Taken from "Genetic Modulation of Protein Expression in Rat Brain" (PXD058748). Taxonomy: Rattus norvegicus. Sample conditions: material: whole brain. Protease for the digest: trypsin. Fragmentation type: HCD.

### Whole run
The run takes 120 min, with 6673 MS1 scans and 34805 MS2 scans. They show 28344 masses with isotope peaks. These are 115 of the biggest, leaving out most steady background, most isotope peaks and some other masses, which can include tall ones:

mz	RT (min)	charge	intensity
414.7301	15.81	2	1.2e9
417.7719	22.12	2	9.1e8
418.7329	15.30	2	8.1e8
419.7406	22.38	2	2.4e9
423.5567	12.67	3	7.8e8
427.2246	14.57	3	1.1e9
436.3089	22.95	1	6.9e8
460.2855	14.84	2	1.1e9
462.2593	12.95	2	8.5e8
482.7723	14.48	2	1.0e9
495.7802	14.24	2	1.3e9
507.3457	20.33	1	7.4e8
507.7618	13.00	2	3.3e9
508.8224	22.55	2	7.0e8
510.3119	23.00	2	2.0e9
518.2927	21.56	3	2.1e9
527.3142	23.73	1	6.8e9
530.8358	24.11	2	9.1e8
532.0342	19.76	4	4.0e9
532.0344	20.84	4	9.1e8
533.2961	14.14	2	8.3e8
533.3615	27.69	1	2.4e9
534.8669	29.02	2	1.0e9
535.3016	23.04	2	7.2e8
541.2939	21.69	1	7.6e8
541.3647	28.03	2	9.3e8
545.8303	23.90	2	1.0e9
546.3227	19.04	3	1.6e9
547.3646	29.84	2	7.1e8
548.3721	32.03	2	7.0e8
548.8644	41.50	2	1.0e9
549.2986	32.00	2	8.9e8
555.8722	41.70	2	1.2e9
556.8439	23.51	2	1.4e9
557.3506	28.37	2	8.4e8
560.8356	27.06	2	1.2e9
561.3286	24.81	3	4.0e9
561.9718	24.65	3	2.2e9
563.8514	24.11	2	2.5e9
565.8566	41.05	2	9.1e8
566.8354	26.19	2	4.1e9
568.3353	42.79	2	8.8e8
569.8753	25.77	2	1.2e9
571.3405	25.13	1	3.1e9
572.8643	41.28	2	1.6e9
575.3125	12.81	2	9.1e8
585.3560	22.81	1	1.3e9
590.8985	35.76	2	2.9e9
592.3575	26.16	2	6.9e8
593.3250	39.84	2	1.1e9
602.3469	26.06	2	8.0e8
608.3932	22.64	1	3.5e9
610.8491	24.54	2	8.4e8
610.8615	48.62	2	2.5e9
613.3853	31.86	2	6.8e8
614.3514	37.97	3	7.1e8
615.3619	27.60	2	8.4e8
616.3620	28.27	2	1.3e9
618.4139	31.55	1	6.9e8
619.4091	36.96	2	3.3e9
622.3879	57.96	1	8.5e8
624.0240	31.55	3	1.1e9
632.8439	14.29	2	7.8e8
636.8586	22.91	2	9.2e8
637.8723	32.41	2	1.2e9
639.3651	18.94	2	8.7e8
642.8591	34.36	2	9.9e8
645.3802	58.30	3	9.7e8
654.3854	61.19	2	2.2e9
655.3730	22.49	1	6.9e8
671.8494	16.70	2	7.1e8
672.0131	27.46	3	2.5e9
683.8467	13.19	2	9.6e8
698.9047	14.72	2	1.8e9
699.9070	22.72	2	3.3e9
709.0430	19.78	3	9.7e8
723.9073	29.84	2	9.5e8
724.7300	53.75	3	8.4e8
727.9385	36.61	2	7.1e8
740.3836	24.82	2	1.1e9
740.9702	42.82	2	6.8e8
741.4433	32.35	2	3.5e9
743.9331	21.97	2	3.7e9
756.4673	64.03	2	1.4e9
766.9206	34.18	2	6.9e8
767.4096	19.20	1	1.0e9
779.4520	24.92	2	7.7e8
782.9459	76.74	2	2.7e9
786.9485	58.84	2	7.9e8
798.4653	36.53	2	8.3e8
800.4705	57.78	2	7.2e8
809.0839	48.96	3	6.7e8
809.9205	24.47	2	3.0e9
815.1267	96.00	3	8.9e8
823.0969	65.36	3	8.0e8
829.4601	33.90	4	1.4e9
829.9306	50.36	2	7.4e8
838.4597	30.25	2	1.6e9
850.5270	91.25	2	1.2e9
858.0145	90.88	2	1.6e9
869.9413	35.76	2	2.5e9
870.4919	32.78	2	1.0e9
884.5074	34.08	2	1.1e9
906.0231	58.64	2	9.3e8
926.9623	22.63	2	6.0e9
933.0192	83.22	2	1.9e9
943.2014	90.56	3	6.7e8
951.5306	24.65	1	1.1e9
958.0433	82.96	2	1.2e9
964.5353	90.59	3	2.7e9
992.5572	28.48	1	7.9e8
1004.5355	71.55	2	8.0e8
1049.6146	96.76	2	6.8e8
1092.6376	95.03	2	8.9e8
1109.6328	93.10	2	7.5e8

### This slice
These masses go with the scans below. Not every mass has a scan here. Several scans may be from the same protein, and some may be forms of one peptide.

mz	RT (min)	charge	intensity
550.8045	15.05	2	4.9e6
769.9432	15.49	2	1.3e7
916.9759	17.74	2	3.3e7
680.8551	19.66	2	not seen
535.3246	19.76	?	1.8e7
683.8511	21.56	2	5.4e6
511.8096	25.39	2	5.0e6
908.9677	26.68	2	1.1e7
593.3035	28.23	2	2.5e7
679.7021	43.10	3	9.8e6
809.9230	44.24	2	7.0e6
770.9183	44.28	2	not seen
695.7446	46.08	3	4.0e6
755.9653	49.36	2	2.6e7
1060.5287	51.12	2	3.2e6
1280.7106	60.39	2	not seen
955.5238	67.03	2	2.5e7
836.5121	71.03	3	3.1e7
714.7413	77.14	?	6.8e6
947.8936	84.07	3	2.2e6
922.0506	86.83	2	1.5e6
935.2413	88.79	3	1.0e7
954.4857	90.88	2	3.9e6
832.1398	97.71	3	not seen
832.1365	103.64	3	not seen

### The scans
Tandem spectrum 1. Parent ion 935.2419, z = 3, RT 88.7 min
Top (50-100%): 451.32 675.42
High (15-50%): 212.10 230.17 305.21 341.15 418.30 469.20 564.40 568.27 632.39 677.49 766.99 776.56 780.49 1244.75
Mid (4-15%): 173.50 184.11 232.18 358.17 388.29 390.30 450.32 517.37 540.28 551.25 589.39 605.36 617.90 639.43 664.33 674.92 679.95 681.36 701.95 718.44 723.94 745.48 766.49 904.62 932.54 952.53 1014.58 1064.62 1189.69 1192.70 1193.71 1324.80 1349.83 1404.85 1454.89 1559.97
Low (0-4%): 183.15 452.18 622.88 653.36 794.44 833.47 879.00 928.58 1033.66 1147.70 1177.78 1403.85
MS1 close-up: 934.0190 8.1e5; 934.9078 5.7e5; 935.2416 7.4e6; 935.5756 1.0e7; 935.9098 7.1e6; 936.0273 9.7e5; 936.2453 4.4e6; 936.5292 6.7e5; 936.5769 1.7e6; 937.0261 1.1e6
Peak annotations: y1 = 451.32, y2 = 564.40, y3 = 677.49, y4 = 776.56, y5 = 904.62, y6 = 1033.66, y7 = 1147.70, y8 = 1244.75, y8^2+ = 622.88, y10 = 1454.89, y16^2+ = 1193.71, b1 = 418.30, b2 = 517.37, b3 = 632.39, b4 = 745.48, b5 = 1177.78, b5^2+ = 589.39, b6^2+ = 617.90, b7 = 1349.83, b7^2+ = 675.42, b8^2+ = 723.94, b9 = 1559.97, b9^2+ = 780.49, b13^2+ = 1014.58, a1 = 390.30, PN-CO internal = 184.11, PN internal = 212.10, PNE internal = 341.15, PNEQ internal = 469.20, PNEQV internal = 568.27, K(tmtpro)GD internal = 605.36, PNEQVL internal = 681.36, DIK(tmtpro)G internal = 718.44, tag ion = 305.21
Peptide: (tmtpro)-LVDIK(tmtpro)GDPIPNEQVLIK(tmtpro) (0.99)
Protein: Alpha-1-inhibitor 3 (A1i3, P14046)

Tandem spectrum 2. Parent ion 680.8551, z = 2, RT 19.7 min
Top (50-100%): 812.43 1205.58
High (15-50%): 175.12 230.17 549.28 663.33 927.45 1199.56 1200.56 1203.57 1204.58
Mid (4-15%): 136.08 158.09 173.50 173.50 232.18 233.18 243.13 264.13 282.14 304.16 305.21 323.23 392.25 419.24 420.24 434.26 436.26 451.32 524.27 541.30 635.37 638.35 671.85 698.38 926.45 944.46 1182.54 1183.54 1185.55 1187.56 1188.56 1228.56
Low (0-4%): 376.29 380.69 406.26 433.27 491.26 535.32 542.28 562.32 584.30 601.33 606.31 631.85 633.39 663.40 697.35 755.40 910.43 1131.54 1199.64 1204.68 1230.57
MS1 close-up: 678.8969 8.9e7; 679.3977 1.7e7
Peak annotations: y1 = 175.12, y2 = 304.16, y5 = 601.33, y6 = 698.38, y7 = 755.40, y8 = 812.43, y9 = 927.45, b1 = 434.26, b2 = 549.28, b3 = 606.31, b4 = 663.33, b7 = 944.46, y1-NH3 = 158.09, y5-NH3 = 584.30, y9-NH3 = 910.43, b7-H2O = 926.45, a1 = 406.26, prec-H2O^2+ = 671.85, LE internal = 243.13, PPS-H2O internal = 264.13, PPS internal = 282.14, PPSLE internal = 524.27, tag ion = 305.21
Peptide: (tmtpro)-EDGGPPSLER (0.99)
Protein: Inverted formin 2 (Inf2, A0ABK0LVR6)

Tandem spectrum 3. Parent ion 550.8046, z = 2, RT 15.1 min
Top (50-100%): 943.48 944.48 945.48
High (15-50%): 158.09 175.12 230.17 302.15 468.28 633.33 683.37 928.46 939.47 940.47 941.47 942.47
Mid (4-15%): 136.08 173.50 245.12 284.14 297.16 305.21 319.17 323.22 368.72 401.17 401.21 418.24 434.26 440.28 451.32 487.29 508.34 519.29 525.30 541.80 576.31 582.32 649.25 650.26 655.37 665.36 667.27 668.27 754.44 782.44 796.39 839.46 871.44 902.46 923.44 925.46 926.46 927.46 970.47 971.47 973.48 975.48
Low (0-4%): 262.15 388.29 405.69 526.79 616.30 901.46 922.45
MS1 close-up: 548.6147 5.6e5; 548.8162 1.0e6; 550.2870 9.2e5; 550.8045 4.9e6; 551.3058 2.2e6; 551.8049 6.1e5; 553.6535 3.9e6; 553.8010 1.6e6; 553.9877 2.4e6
Peak annotations: y1 = 175.12, y2 = 262.15, y3 = 319.17, y4 = 418.24, y5 = 519.29, y6 = 576.31, y7 = 633.33, b1 = 468.28, b2 = 525.30, b3 = 582.32, b4 = 683.37, b5 = 782.44, b6 = 839.46, y1-NH3 = 158.09, y2-NH3 = 245.12, y3-NH3 = 302.15, y4-NH3 = 401.21, y7-NH3 = 616.30, b4-H2O = 665.36, a1 = 440.28, a4 = 655.37, a5 = 754.44, prec-H2O^2+ = 541.80, immonium Y = 136.08, tag ion = 305.21
Peptide: (tmtpro)-YGGTVGSR (0.99)
Protein: UBX domain-containing protein 1 (Ubxn1, Q499N6)

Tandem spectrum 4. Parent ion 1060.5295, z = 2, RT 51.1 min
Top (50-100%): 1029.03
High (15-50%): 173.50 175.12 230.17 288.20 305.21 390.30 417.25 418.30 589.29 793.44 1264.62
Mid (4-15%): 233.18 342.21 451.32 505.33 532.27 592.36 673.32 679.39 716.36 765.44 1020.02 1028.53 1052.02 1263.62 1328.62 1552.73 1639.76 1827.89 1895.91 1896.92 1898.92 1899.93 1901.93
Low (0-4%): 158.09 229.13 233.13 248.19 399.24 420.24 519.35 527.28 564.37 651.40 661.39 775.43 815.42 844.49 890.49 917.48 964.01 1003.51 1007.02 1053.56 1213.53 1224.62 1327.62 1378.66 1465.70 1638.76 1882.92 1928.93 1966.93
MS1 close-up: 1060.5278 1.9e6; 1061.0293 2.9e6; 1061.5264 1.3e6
Peak annotations: y1 = 175.12, y2 = 288.20, y3 = 417.25, y4 = 532.27, y11 = 1327.62, b1 = 418.30, b2 = 505.33, b3 = 592.36, b4 = 679.39, b5 = 793.44, b6 = 890.49, b7 = 1053.56, y1-NH3 = 158.09, y3-H2O = 399.24, y6-CH4SO = 716.36, y7-CH4SO = 815.42, y9-CH4SO = 1003.51, y10-NH3 = 1213.53, y11-CH4SO = 1263.62, y15-CH4SO = 1638.76, b4-H2O = 661.39, b5-H2O = 775.43, b15-NH3 = 1928.93, a1 = 390.30, a3 = 564.37, a4 = 651.40, a5 = 765.44, prec-CH4SO^2+ = 1028.53, prec-NH3^2+ = 1052.02, tag ion = 305.21, y11-CH4SO isotope = 1264.62, y11 isotope = 1328.62
Peptide: (tmtpro)-ISSSNPYSTVTM(ox)DELR (0.99)
Protein: Actinin alpha 2 (Actn2, A0A8I6ARF4)

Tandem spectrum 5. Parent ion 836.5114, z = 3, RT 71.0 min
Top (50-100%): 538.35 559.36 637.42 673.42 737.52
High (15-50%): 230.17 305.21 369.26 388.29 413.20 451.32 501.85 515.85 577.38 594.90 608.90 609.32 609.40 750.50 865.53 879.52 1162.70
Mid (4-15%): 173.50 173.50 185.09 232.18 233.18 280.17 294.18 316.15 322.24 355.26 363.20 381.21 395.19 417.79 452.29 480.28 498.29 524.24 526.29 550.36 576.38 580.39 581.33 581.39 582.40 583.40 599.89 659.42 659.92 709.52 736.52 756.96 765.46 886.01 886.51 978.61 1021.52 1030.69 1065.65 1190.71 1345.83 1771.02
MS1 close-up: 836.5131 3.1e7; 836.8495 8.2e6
Peak annotations: y1 = 451.32, y2 = 538.35, y3 = 637.42, y4 = 750.50, y5 = 865.53, y6 = 978.61, y7 = 1065.65, y8 = 1162.70, y14 = 1771.02, y14^2+ = 886.01, b1 = 737.52, b1^2+ = 369.26, b2^2+ = 417.79, b4 = 1030.69, b4^2+ = 515.85, b5^2+ = 559.36, b6^2+ = 608.90, b7 = 1345.83, b7^2+ = 673.42, b9^2+ = 765.46, b11^2+ = 879.52, b5-H2O^2+ = 550.36, b6-H2O^2+ = 599.89, a1 = 709.52, PS internal = 185.09, PPV internal = 294.18, SVE internal = 316.15, PPVS internal = 381.21, SVEP internal = 413.20, PPVSV internal = 480.28, PSLDI internal = 526.29, PPVSVE internal = 609.32, tag ion = 305.21, b6^2+ isotope = 609.40, y14^2+ isotope = 886.51
Peptide: (tmtpro)-K(tmtpro)PPVSVEPSLDIVSK(tmtpro) (0.99)
Protein: Ribosome-binding protein 1 (Rrbp1, F1M853)

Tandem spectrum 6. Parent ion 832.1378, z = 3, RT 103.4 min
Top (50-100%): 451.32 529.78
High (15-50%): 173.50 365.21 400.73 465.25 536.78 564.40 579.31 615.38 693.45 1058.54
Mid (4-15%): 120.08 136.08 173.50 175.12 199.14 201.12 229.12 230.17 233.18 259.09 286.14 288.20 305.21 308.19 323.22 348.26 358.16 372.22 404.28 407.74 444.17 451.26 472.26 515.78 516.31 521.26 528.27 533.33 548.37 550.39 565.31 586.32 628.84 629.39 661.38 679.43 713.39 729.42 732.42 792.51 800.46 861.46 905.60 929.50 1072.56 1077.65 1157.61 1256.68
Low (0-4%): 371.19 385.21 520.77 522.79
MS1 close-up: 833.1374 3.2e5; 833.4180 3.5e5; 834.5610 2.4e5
Peak annotations: y1 = 451.32, y4^2+ = 407.74, y5^2+ = 472.26, y6 = 1072.56, y6^2+ = 536.78, y8 = 1256.68, y8^2+ = 628.84, b1 = 404.28, b2 = 533.33, y6-NH3^2+ = 528.27, immonium Y = 136.08, tag ion = 305.21
Peptide: (tmtpro)-VEWK(tmtpro)SLAEEYEAK(tmtpro) (0.98)
Protein: Phosphodiesterase (Pde6c, D3ZLC7)

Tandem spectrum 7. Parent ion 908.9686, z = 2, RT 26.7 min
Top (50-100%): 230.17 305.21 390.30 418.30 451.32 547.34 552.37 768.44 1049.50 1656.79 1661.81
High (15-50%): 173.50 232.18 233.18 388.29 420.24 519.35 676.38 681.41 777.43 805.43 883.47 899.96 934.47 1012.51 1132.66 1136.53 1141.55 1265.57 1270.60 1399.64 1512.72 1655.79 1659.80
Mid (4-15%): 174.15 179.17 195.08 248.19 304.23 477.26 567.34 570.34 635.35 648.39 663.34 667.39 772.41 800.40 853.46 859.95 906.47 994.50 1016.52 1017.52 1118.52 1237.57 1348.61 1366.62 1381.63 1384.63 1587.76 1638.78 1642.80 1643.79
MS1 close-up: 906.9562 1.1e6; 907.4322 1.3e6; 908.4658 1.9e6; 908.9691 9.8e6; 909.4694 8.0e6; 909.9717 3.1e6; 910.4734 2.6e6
Peak annotations: y1 = 451.32, y2 = 552.37, y3 = 681.41, y4 = 768.44, y5 = 883.47, y6 = 1012.51, y7 = 1141.55, y8 = 1270.60, y9 = 1399.64, b1 = 418.30, b2 = 547.34, b3 = 676.38, b4 = 805.43, b5 = 934.47, b6 = 1049.50, b7 = 1136.53, b8 = 1265.57, b9 = 1366.62, y6-H2O = 994.50, y9-H2O = 1381.63, b7-H2O = 1118.52, b9-H2O = 1348.61, a1 = 390.30, a2 = 519.35, a3 = 648.39, a4 = 777.43, a5 = 906.47, a8 = 1237.57, prec-H2O^2+ = 899.96, tag ion = 305.21
Peptide: (tmtpro)-LEEEEDSETK(tmtpro) (0.99)
Protein: Vacuolar protein sorting-associated protein 33B (Vps33b, Q63616)

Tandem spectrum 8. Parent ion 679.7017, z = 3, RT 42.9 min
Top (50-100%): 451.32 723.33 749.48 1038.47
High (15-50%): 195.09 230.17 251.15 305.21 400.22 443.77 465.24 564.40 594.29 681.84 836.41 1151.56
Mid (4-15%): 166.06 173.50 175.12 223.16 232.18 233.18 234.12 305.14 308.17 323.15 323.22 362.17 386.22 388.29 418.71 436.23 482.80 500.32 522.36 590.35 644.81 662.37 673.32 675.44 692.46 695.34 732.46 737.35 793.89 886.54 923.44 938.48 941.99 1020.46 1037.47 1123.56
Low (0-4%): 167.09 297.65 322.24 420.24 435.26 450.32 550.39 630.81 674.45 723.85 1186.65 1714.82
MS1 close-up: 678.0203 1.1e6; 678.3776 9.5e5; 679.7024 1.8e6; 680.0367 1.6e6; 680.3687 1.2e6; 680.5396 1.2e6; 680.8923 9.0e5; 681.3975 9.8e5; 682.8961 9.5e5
Peak annotations: y1 = 451.32, y2 = 564.40, y3 = 692.46, y4 = 749.48, y5 = 886.54, y5^2+ = 443.77, y6^2+ = 500.32, b1 = 465.24, b2 = 594.29, b3 = 723.33, b4 = 836.41, b5 = 923.44, b6 = 1038.47, b7 = 1151.56, b8^2+ = 644.81, b9^2+ = 673.32, b10^2+ = 737.35, b11^2+ = 793.89, y3-H2O = 674.45, y3-NH3 = 675.44, y4-NH3 = 732.46, y5-NH3^2+ = 435.26, b6-H2O = 1020.46, a3 = 695.34, a7 = 1123.56, HG-CO internal = 167.09, HG internal = 195.09, LH-CO internal = 223.16, LH internal = 251.15, LHG internal = 308.17, HGQ internal = 323.15, LHGQ internal = 436.23, tag ion = 305.21
Peptide: (tmtpro)-C(cam)EELSDLHGQLK(tmtpro) (0.99)
Protein: Ribosome-binding protein 1 (Rrbp1, F1M853)

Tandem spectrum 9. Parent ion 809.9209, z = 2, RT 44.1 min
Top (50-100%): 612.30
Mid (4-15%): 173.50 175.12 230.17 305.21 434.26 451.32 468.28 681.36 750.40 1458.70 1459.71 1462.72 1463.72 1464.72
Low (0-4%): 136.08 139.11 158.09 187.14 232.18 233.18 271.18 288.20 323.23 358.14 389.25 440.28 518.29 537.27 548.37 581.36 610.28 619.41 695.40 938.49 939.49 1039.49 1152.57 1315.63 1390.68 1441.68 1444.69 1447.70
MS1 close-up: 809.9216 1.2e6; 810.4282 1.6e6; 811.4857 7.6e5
Peak annotations: y1 = 175.12, y2 = 288.20, y3 = 389.25, y4 = 518.29, y5 = 681.36, b1 = 468.28, b2 = 581.36, b3 = 695.40, b5 = 938.49, y1-NH3 = 158.09, y2-NH3 = 271.18, a1 = 440.28, immonium Y = 136.08, tag ion = 305.21, b5 isotope = 939.49
Peptide: (tmtpro)-YLNQDYETLR (0.99)
Protein: Calpain-2 catalytic subunit (Capn2, Q07009)

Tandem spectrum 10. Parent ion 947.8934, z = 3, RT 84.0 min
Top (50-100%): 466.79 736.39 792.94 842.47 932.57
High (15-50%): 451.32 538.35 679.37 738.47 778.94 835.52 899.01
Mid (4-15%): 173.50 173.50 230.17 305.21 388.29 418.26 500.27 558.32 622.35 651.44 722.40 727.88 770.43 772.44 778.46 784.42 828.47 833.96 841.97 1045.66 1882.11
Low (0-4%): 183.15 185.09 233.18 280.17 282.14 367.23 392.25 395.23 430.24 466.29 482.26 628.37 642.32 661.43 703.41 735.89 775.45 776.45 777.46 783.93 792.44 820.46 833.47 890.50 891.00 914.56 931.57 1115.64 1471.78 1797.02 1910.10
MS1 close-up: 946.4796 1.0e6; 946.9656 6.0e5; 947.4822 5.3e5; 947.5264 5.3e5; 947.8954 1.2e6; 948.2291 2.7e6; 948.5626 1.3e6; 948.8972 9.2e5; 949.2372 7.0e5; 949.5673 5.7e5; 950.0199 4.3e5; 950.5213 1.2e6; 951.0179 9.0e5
Peak annotations: y1 = 451.32, y2 = 538.35, y3 = 651.44, y4 = 738.47, y5 = 835.52, y5^2+ = 418.26, y6 = 932.57, y6^2+ = 466.79, y7 = 1045.66, b1 = 392.25, b3 = 661.43, b7 = 1115.64, b7^2+ = 558.32, b8^2+ = 622.35, b9^2+ = 679.37, b10 = 1471.78, b10^2+ = 736.39, b11^2+ = 792.94, b12^2+ = 842.47, b13 = 1797.02, b13^2+ = 899.01, b14 = 1910.10, y6-H2O = 914.56, b10-NH3^2+ = 727.88, b11-H2O^2+ = 783.93, b11-NH3^2+ = 784.42, b12-H2O^2+ = 833.47, b12-NH3^2+ = 833.96, b13-NH3^2+ = 890.50, a14 = 1882.11, PS internal = 185.09, PPS internal = 282.14, IPPS internal = 395.23, PPSLS internal = 482.26, tag ion = 305.21, b13-NH3^2+ isotope = 891.00
Peptide: (tmtpro)-SLRPEVEQNNLVLIPPSLSK(tmtpro) (0.99)
Protein: Tyrosine-protein kinase receptor (Igf1r, A0ABK0L974)

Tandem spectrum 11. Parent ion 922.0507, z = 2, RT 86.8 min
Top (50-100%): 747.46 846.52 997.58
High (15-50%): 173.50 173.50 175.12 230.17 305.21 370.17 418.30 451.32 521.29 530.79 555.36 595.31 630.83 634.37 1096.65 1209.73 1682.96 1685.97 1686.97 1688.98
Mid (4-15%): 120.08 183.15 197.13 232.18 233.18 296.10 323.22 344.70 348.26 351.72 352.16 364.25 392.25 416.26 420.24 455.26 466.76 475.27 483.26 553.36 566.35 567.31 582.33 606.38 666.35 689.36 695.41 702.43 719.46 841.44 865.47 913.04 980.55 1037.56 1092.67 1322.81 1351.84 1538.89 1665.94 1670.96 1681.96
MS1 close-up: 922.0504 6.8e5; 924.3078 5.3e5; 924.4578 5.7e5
Peak annotations: y1 = 175.12, y4 = 416.26, y10 = 997.58, y11 = 1096.65, y12 = 1209.73, y13 = 1322.81, b1 = 392.25, b2 = 521.29, b3 = 634.37, b4 = 747.46, b5 = 846.52, y10-NH3 = 980.55, a1 = 364.25, a3 = 606.38, a4 = 719.46, prec-H2O^2+ = 913.04, PGSQ internal = 370.17, PGSQL internal = 483.26, PGSQLV internal = 582.33, tag ion = 305.21
Peptide: (tmtpro)-SELLVPGSQLVLGAR (0.99)
Protein: POP1 homolog, ribonuclease P/MRP subunit (Pop1, D4AE75)

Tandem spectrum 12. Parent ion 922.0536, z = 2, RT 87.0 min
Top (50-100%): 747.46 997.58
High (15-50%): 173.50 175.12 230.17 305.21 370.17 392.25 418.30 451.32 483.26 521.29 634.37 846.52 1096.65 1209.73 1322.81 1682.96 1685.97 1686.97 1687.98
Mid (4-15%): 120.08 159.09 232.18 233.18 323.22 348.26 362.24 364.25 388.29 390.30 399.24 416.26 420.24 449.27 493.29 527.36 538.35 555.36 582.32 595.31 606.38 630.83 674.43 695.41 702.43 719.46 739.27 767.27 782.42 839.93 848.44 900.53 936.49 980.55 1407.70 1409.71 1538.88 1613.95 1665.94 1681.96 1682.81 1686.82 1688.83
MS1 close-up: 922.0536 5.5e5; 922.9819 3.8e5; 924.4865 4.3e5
The same precursor as scan 11 and at about the same time. Recurring here: that scan's b4, b5, y1, y4, y10, y11, y12 and y13.
Peak annotations: y1 = 175.12, y4 = 416.26, y9 = 900.53, y10 = 997.58, y11 = 1096.65, y12 = 1209.73, y13 = 1322.81, b1 = 392.25, b2 = 521.29, b3 = 634.37, b4 = 747.46, b5 = 846.52, y4-NH3 = 399.24, y10-NH3 = 980.55, a1 = 364.25, a2 = 493.29, a3 = 606.38, a4 = 719.46, PGSQ internal = 370.17, PGSQL internal = 483.26, PGSQLV internal = 582.32, tag ion = 305.21
Peptide: (tmtpro)-SELLVPGSQLVLGAR (0.99)
Protein: POP1 homolog, ribonuclease P/MRP subunit (Pop1, D4AE75)

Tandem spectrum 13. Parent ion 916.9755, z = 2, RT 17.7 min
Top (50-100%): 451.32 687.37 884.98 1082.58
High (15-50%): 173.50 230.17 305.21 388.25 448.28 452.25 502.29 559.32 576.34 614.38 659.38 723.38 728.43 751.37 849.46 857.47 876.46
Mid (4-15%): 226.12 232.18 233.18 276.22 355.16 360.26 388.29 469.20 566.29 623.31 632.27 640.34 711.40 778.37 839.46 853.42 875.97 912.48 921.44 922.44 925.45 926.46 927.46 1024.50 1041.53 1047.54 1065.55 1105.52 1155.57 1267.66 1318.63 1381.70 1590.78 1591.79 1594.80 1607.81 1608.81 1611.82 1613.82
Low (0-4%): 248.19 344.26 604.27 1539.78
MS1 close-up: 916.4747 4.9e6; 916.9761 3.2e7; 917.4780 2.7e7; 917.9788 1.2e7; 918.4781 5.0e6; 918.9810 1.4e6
Peak annotations: y1 = 451.32, y2 = 614.38, y3 = 728.43, y4 = 857.47, y6 = 1082.58, y8 = 1267.66, y9 = 1381.70, b1 = 452.25, b2 = 566.29, b3 = 623.31, b4 = 751.37, b7 = 1105.52, y3-NH3 = 711.40, y4-H2O = 839.46, y6-NH3 = 1065.55, b2-CH4SO = 502.29, b3-CH4SO = 559.32, b4-CH4SO = 687.37, b6-CH4SO = 912.48, b7-CH4SO = 1041.53, b8-CH4SO = 1155.57, b9-CH4SO = 1318.63, a4 = 723.38, prec-CH4SO^2+ = 884.98, PQE internal = 355.16, PQEN internal = 469.20, PQENY internal = 632.27, tag ion = 305.21
Peptide: (tmtpro)-M(ox)NGQPQENYK(tmtpro) (0.99)
Protein: Ighg protein (Ighg, Q4VBH1) (or a close relative)

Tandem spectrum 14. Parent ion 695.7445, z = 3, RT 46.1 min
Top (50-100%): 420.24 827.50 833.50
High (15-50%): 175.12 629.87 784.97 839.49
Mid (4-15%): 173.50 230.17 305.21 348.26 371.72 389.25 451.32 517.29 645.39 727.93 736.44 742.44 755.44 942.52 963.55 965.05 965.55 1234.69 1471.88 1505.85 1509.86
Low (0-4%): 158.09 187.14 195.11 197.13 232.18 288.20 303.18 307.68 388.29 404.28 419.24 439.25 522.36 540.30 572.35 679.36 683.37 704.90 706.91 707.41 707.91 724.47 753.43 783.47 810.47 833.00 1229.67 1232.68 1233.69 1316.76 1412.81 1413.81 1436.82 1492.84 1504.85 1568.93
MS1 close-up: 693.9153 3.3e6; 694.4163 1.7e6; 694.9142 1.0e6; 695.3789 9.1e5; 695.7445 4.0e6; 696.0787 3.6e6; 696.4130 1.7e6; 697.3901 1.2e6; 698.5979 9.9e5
Peak annotations: y1 = 175.12, y2 = 288.20, y3 = 389.25, y7 = 827.50, y8 = 942.52, y10 = 1471.88, y10^2+ = 736.44, y11 = 1568.93, y11^2+ = 784.97, y12^2+ = 833.50, b1 = 420.24, b2 = 517.29, b5^2+ = 572.35, b6^2+ = 629.87, b8^2+ = 727.93, y1-NH3 = 158.09, y5-NH3^2+ = 307.68, y7-NH3 = 810.47, PP internal = 195.11, PV internal = 197.13, PVIE internal = 439.25, PVIET internal = 540.30, PK(tmtpro)D internal = 645.39, PPPK(tmtpro) internal = 724.47, PPK(tmtpro)D internal = 742.44, PPPK(tmtpro)D internal = 839.49, tag ion = 305.21
Peptide: (tmtpro)-DPPPK(tmtpro)DPVIETIR (0.99)
Protein: Alpha-1-inhibitor 3 (A1i3, P14046) (or a close relative)

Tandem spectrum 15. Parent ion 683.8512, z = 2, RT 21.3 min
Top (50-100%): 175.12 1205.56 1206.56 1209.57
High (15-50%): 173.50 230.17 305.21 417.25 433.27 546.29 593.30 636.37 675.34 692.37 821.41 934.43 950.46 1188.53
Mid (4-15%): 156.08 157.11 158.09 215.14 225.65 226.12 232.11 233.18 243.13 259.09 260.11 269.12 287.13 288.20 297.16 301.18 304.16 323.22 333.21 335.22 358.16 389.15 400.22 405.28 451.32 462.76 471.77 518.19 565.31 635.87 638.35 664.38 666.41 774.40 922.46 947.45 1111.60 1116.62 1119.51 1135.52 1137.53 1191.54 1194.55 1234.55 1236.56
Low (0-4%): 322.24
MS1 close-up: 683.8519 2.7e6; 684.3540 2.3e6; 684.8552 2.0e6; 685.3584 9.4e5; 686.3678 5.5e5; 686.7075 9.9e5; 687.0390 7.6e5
Peak annotations: y1 = 175.12, y2 = 304.16, y3 = 417.25, y4 = 546.29, y5 = 675.34, y6 = 774.40, y7 = 934.43, b1 = 433.27, b2 = 593.30, b3 = 692.37, b4 = 821.41, b5 = 950.46, y1-H2O = 157.11, y1-NH3 = 158.09, y2-NH3 = 287.13, y3-NH3 = 400.22, a1 = 405.28, a2 = 565.31, a3 = 664.38, a5 = 922.46, VEE internal = 358.16, C(cam)VE internal = 389.15, C(cam)VEE internal = 518.19, tag ion = 305.21
Peptide: (tmtpro)-QC(cam)VEEIER (0.99)
Protein: Breakpoint cluster region protein (Bcr, F1LXF1)

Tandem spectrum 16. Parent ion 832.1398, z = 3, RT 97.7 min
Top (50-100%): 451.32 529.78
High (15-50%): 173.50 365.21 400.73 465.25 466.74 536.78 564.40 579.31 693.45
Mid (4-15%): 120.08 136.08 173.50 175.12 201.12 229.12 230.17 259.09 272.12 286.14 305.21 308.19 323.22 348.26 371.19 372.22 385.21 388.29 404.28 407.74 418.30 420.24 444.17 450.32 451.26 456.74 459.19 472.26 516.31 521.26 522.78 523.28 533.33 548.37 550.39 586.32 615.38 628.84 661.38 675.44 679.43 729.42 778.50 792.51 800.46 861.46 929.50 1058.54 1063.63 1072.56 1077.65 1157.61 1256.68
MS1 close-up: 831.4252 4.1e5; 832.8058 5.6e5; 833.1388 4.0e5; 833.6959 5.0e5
The same precursor as scan 6, but 6 min earlier. The peaks in common include that scan's b2, y1, y4^2+, y5^2+, y6, y6^2+, y8 and y8^2+.
Peak annotations: y1 = 451.32, y4^2+ = 407.74, y5^2+ = 472.26, y6 = 1072.56, y6^2+ = 536.78, y8 = 1256.68, y8^2+ = 628.84, b1 = 404.28, b2 = 533.33, immonium Y = 136.08
Peptide: (tmtpro)-VEWK(tmtpro)SLAEEYEAK(tmtpro) (0.95)
Protein: Phosphodiesterase (Pde6c, D3ZLC7)

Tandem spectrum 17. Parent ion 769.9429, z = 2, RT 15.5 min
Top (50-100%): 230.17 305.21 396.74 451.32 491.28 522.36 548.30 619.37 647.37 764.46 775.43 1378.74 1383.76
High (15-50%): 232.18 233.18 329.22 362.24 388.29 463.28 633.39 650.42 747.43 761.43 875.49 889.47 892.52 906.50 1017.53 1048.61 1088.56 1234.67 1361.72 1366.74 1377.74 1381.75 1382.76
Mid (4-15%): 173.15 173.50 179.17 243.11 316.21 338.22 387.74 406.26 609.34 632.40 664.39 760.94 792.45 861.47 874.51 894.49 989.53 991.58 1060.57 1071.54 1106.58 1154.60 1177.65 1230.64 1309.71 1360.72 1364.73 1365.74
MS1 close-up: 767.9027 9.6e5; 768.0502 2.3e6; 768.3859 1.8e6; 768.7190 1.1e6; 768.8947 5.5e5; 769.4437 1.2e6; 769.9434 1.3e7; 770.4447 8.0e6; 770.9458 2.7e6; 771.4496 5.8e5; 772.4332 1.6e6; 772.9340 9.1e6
Peak annotations: y1 = 451.32, y2 = 522.36, y3 = 650.42, y4 = 764.46, y5 = 892.52, y6 = 991.58, y7 = 1048.61, y8 = 1177.65, b1 = 362.24, b2 = 491.28, b3 = 548.30, b4 = 647.37, b5 = 775.43, b6 = 889.47, b7 = 1017.53, b8 = 1088.56, y3-H2O = 632.40, y3-NH3 = 633.39, y4-NH3 = 747.43, y5-NH3 = 875.49, b8-NH3 = 1071.54, a2 = 463.28, a4 = 619.37, a6 = 861.47, a7 = 989.53, a8 = 1060.57, prec-H2O^2+ = 760.94, prec-NH3^2+ = 761.43, QN internal = 243.11, tag ion = 305.21
Peptide: (tmtpro)-GEGVQNQAK(tmtpro) (0.99)
Protein: Ribosome-binding protein 1 (Rrbp1, F1M853)

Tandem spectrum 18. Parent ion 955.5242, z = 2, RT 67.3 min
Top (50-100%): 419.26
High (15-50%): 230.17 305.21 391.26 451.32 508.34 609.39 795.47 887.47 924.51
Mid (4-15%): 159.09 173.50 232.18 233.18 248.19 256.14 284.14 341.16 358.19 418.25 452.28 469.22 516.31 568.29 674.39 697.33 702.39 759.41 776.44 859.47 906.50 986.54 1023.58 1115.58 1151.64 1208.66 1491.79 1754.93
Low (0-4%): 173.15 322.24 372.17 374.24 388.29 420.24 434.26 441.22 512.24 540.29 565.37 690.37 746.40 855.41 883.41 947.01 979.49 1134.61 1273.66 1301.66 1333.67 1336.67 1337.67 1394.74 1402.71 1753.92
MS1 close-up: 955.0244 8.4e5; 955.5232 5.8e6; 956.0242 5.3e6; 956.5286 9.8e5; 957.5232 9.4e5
Peak annotations: y1 = 451.32, y2 = 508.34, y3 = 609.39, y4 = 795.47, y5 = 924.51, y6 = 1023.58, y7 = 1151.64, y8 = 1208.66, y9 = 1394.74, y10 = 1491.79, y10^2+ = 746.40, b1 = 419.26, b2 = 516.31, b3 = 702.39, b4 = 759.41, b5 = 887.47, b6 = 986.54, b7 = 1115.58, b8 = 1301.66, b9 = 1402.71, y5-H2O = 906.50, y7-NH3 = 1134.61, a1 = 391.26, a3 = 674.39, a5 = 859.47, a8 = 1273.66, prec-NH3^2+ = 947.01, PW-CO internal = 256.14, PW internal = 284.14, PWG internal = 341.16, WGQ internal = 372.17, PWGQ internal = 469.22, PWGQV internal = 568.29, PWGQVE internal = 697.33, immonium W = 159.09, tag ion = 305.21
Peptide: (tmtpro)-NPWGQVEWTGK(tmtpro) (0.99)
Protein: Calpain-2 catalytic subunit (Capn2, Q07009)

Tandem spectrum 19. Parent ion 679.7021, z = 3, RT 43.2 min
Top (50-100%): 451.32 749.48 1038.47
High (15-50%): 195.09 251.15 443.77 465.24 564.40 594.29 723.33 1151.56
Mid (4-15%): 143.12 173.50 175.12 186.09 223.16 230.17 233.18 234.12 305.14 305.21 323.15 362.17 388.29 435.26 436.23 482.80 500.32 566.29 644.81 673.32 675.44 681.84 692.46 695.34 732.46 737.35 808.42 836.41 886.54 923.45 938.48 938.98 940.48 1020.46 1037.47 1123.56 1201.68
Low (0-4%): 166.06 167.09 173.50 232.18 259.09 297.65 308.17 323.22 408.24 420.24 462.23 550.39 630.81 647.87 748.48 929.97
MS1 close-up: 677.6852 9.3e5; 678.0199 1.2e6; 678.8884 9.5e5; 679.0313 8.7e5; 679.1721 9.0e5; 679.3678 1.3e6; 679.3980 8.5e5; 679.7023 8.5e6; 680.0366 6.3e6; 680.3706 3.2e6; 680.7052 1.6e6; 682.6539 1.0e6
Same precursor as scan 8 and at about the same time. Recurring here: that scan's b10^2+, y1, y2, y3, y4, y5, y5^2+ and y6^2+.
Peak annotations: y1 = 451.32, y2 = 564.40, y3 = 692.46, y4 = 749.48, y5 = 886.54, y5^2+ = 443.77, y6^2+ = 500.32, y8 = 1201.68, b1 = 465.24, b2 = 594.29, b3 = 723.33, b4 = 836.41, b5 = 923.45, b6 = 1038.47, b7 = 1151.56, b8^2+ = 644.81, b9^2+ = 673.32, b10^2+ = 737.35, y3-NH3 = 675.44, y4-NH3 = 732.46, y5-NH3^2+ = 435.26, b6-H2O = 1020.46, a2 = 566.29, a3 = 695.34, a4 = 808.42, a7 = 1123.56, HG-CO internal = 167.09, GQ internal = 186.09, HG internal = 195.09, LH-CO internal = 223.16, LH internal = 251.15, EE internal = 259.09, LHG internal = 308.17, HGQ internal = 323.15, LHGQ internal = 436.23, tag ion = 305.21
Peptide: (tmtpro)-C(cam)EELSDLHGQLK(tmtpro) (0.99)
Protein: Ribosome-binding protein 1 (Rrbp1, F1M853)

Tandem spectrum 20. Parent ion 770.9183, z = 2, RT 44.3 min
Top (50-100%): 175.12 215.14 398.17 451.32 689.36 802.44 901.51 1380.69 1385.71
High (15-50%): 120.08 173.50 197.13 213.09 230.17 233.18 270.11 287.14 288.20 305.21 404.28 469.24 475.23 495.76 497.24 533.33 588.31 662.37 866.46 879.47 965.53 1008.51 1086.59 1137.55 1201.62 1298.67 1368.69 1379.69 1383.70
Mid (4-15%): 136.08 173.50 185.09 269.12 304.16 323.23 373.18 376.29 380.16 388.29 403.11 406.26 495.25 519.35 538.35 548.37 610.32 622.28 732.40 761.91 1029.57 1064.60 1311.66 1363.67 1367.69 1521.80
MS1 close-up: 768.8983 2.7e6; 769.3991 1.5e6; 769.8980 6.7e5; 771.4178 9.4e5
Peak annotations: y1 = 175.12, y7 = 732.40, y8 = 879.47, y9 = 1008.51, y10 = 1137.55, b1 = 404.28, b2 = 533.33, b3 = 662.37, b5 = 866.46, b6 = 965.53, b7 = 1064.60, y3-NH3 = 373.18, y9-H2O^2+ = 495.76, a1 = 376.29, prec-H2O^2+ = 761.91, immonium F = 120.08, tag ion = 305.21
Peptide: (tmtpro)-VEEFGVVSNTR (0.99)
Protein: Cyclin-C (Ccnc, A0A8I5ZM04)

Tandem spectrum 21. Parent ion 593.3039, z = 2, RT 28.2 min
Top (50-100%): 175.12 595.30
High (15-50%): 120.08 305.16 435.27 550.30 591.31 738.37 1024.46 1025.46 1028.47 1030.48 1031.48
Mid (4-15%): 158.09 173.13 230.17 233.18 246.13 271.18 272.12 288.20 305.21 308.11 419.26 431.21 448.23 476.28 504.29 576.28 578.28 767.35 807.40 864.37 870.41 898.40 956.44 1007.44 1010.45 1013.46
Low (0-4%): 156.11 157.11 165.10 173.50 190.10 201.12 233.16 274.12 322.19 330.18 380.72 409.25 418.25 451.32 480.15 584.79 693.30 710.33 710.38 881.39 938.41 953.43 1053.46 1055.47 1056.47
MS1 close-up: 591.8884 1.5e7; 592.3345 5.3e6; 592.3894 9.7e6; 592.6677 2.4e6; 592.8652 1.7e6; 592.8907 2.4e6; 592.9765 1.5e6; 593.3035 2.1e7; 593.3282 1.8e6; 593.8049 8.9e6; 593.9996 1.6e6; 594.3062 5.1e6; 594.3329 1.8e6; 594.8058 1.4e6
Peak annotations: y1 = 175.12, y2 = 288.20, y3 = 448.23, y4 = 595.30, y5 = 710.33, y6 = 767.35, b1 = 419.26, b2 = 476.28, b3 = 591.31, b4 = 738.37, b5 = 898.40, y1-H2O = 157.11, y1-NH3 = 158.09, y2-NH3 = 271.18, y3-NH3 = 431.21, y4-NH3 = 578.28, y5-NH3 = 693.30, a4 = 710.38, a5 = 870.41, prec-NH3^2+ = 584.79, C(cam)I-CO internal = 246.13, C(cam)I internal = 274.12, FC(cam) internal = 308.11, GDFC(cam) internal = 480.15, immonium F = 120.08, tag ion = 305.21
Peptide: (tmtpro)-NGDFC(cam)IR (0.99)
Protein: Calpain-2 catalytic subunit (Capn2, Q07009)

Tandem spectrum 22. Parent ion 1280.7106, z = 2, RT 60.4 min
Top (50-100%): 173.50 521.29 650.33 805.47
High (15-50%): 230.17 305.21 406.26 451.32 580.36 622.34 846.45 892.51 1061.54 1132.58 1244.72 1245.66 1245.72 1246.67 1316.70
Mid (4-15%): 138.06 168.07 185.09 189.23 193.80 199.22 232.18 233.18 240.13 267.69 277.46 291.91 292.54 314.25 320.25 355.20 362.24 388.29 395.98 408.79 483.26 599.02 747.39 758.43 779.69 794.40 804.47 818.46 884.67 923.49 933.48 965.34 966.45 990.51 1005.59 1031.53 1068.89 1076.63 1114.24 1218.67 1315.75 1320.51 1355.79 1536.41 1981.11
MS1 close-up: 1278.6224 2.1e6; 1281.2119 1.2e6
Peak annotations: y1 = 451.32, y2 = 580.36, y4 = 805.47, y5 = 892.51, y6 = 1005.59, y7 = 1076.63, y9 = 1244.72, y10 = 1315.75, b1 = 406.26, b2 = 521.29, b3 = 650.33, b4 = 747.39, b5 = 846.45, b6 = 933.48, b7 = 990.51, b8 = 1061.54, b9 = 1132.58, b10 = 1245.66, b11 = 1316.70, a3 = 622.34, a5 = 818.46, SP internal = 185.09, APA internal = 240.13, PVSGAA internal = 483.26, tag ion = 305.21, y9 isotope = 1245.72, b10 isotope = 1246.67
Peptide: (tmtpro)-TDEPVSGAAIAPAALSPQEK(tmtpro) (0.99)
Protein: Tensin 1 (Tns1, A0A8I6A656)

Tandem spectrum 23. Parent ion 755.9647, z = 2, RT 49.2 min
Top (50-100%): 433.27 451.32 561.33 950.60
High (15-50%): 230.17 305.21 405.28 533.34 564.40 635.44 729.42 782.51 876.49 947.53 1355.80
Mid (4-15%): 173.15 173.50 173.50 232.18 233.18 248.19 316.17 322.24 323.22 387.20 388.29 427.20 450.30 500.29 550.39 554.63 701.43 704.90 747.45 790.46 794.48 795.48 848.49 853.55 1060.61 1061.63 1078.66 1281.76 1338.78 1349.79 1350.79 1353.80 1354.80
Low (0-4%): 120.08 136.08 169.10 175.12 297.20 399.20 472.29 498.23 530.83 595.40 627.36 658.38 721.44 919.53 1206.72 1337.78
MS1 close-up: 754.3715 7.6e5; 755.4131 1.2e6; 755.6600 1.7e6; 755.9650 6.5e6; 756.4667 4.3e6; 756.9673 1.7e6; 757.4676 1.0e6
Peak annotations: y1 = 451.32, y2 = 564.40, y3 = 635.44, y4 = 782.51, y5 = 853.55, y6 = 950.60, y7 = 1078.66, b1 = 433.27, b2 = 561.33, b3 = 658.38, b4 = 729.42, b5 = 876.49, b6 = 947.53, b7 = 1060.61, y7-NH3 = 1061.63, a1 = 405.28, a2 = 533.34, a4 = 701.43, a5 = 848.49, a6 = 919.53, prec-NH3^2+ = 747.45, PA internal = 169.10, PAF internal = 316.17, PAFA internal = 387.20, PAFAL internal = 500.29, immonium F = 120.08, tag ion = 305.21
Peptide: (tmtpro)-QQPAFALK(tmtpro) (0.99)
Protein: Alpha-1-inhibitor 3 (A1i3, P14046) (or a close relative)

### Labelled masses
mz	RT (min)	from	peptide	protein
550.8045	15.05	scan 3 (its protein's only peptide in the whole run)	(tmtpro)-YGGTVGSR	Ubxn1 (rests on one peptide)
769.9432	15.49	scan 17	(tmtpro)-GEGVQNQAK(tmtpro)	Rrbp1
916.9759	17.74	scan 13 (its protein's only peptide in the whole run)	(tmtpro)-M(ox)NGQPQENYK(tmtpro)	Ighg (or a close relative) (rests on one peptide)
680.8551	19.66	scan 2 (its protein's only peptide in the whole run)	(tmtpro)-EDGGPPSLER	Inf2 (rests on one peptide)
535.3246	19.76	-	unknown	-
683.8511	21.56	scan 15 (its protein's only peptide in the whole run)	(tmtpro)-QC(cam)VEEIER	Bcr (rests on one peptide)
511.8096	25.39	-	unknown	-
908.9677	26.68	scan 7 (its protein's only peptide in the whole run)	(tmtpro)-LEEEEDSETK(tmtpro)	Vps33b (rests on one peptide)
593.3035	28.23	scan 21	(tmtpro)-NGDFC(cam)IR	Capn2
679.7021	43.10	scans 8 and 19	(tmtpro)-C(cam)EELSDLHGQLK(tmtpro)	Rrbp1
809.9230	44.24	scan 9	(tmtpro)-YLNQDYETLR	Capn2
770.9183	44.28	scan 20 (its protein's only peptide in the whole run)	(tmtpro)-VEEFGVVSNTR	Ccnc (rests on one peptide)
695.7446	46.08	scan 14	(tmtpro)-DPPPK(tmtpro)DPVIETIR	A1i3 (or a close relative)
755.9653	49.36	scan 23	(tmtpro)-QQPAFALK(tmtpro)	A1i3 (or a close relative)
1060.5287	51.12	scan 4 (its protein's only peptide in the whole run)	(tmtpro)-ISSSNPYSTVTM(ox)DELR	Actn2 (rests on one peptide)
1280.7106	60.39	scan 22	(tmtpro)-TDEPVSGAAIAPAALSPQEK(tmtpro)	Tns1
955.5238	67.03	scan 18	(tmtpro)-NPWGQVEWTGK(tmtpro)	Capn2
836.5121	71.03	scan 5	(tmtpro)-K(tmtpro)PPVSVEPSLDIVSK(tmtpro)	Rrbp1
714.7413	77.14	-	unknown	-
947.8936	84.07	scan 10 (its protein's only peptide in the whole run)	(tmtpro)-SLRPEVEQNNLVLIPPSLSK(tmtpro)	Igf1r (rests on one peptide)
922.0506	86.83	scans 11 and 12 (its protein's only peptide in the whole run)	(tmtpro)-SELLVPGSQLVLGAR	Pop1 (rests on one peptide)
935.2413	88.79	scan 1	(tmtpro)-LVDIK(tmtpro)GDPIPNEQVLIK(tmtpro)	A1i3
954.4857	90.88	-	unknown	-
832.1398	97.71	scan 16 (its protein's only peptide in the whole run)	(tmtpro)-VEWK(tmtpro)SLAEEYEAK(tmtpro)	Pde6c (rests on one peptide)
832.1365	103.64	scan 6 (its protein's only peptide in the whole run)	(tmtpro)-VEWK(tmtpro)SLAEEYEAK(tmtpro)	Pde6c (rests on one peptide)

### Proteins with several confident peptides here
- Scans 1, 14 and 23: 3 peptides of Alpha-1-inhibitor 3 (A1i3, P14046). These scans cover residues 369-385, 723-735 and 1340-1347 of its 1477 residues. 2 of the peptides could also come from a close relative.
- Scans 5, 8, 17 and 19: 3 peptides of Ribosome-binding protein 1 (Rrbp1, F1M853). These scans cover residues 221-229, 983-994 and 1146-1160 of its 1453 residues.
- Scans 9, 18 and 21: 3 peptides of Calpain-2 catalytic subunit (Capn2, Q07009). These scans cover residues 27-36, 286-296 and 494-500 of its 700 residues.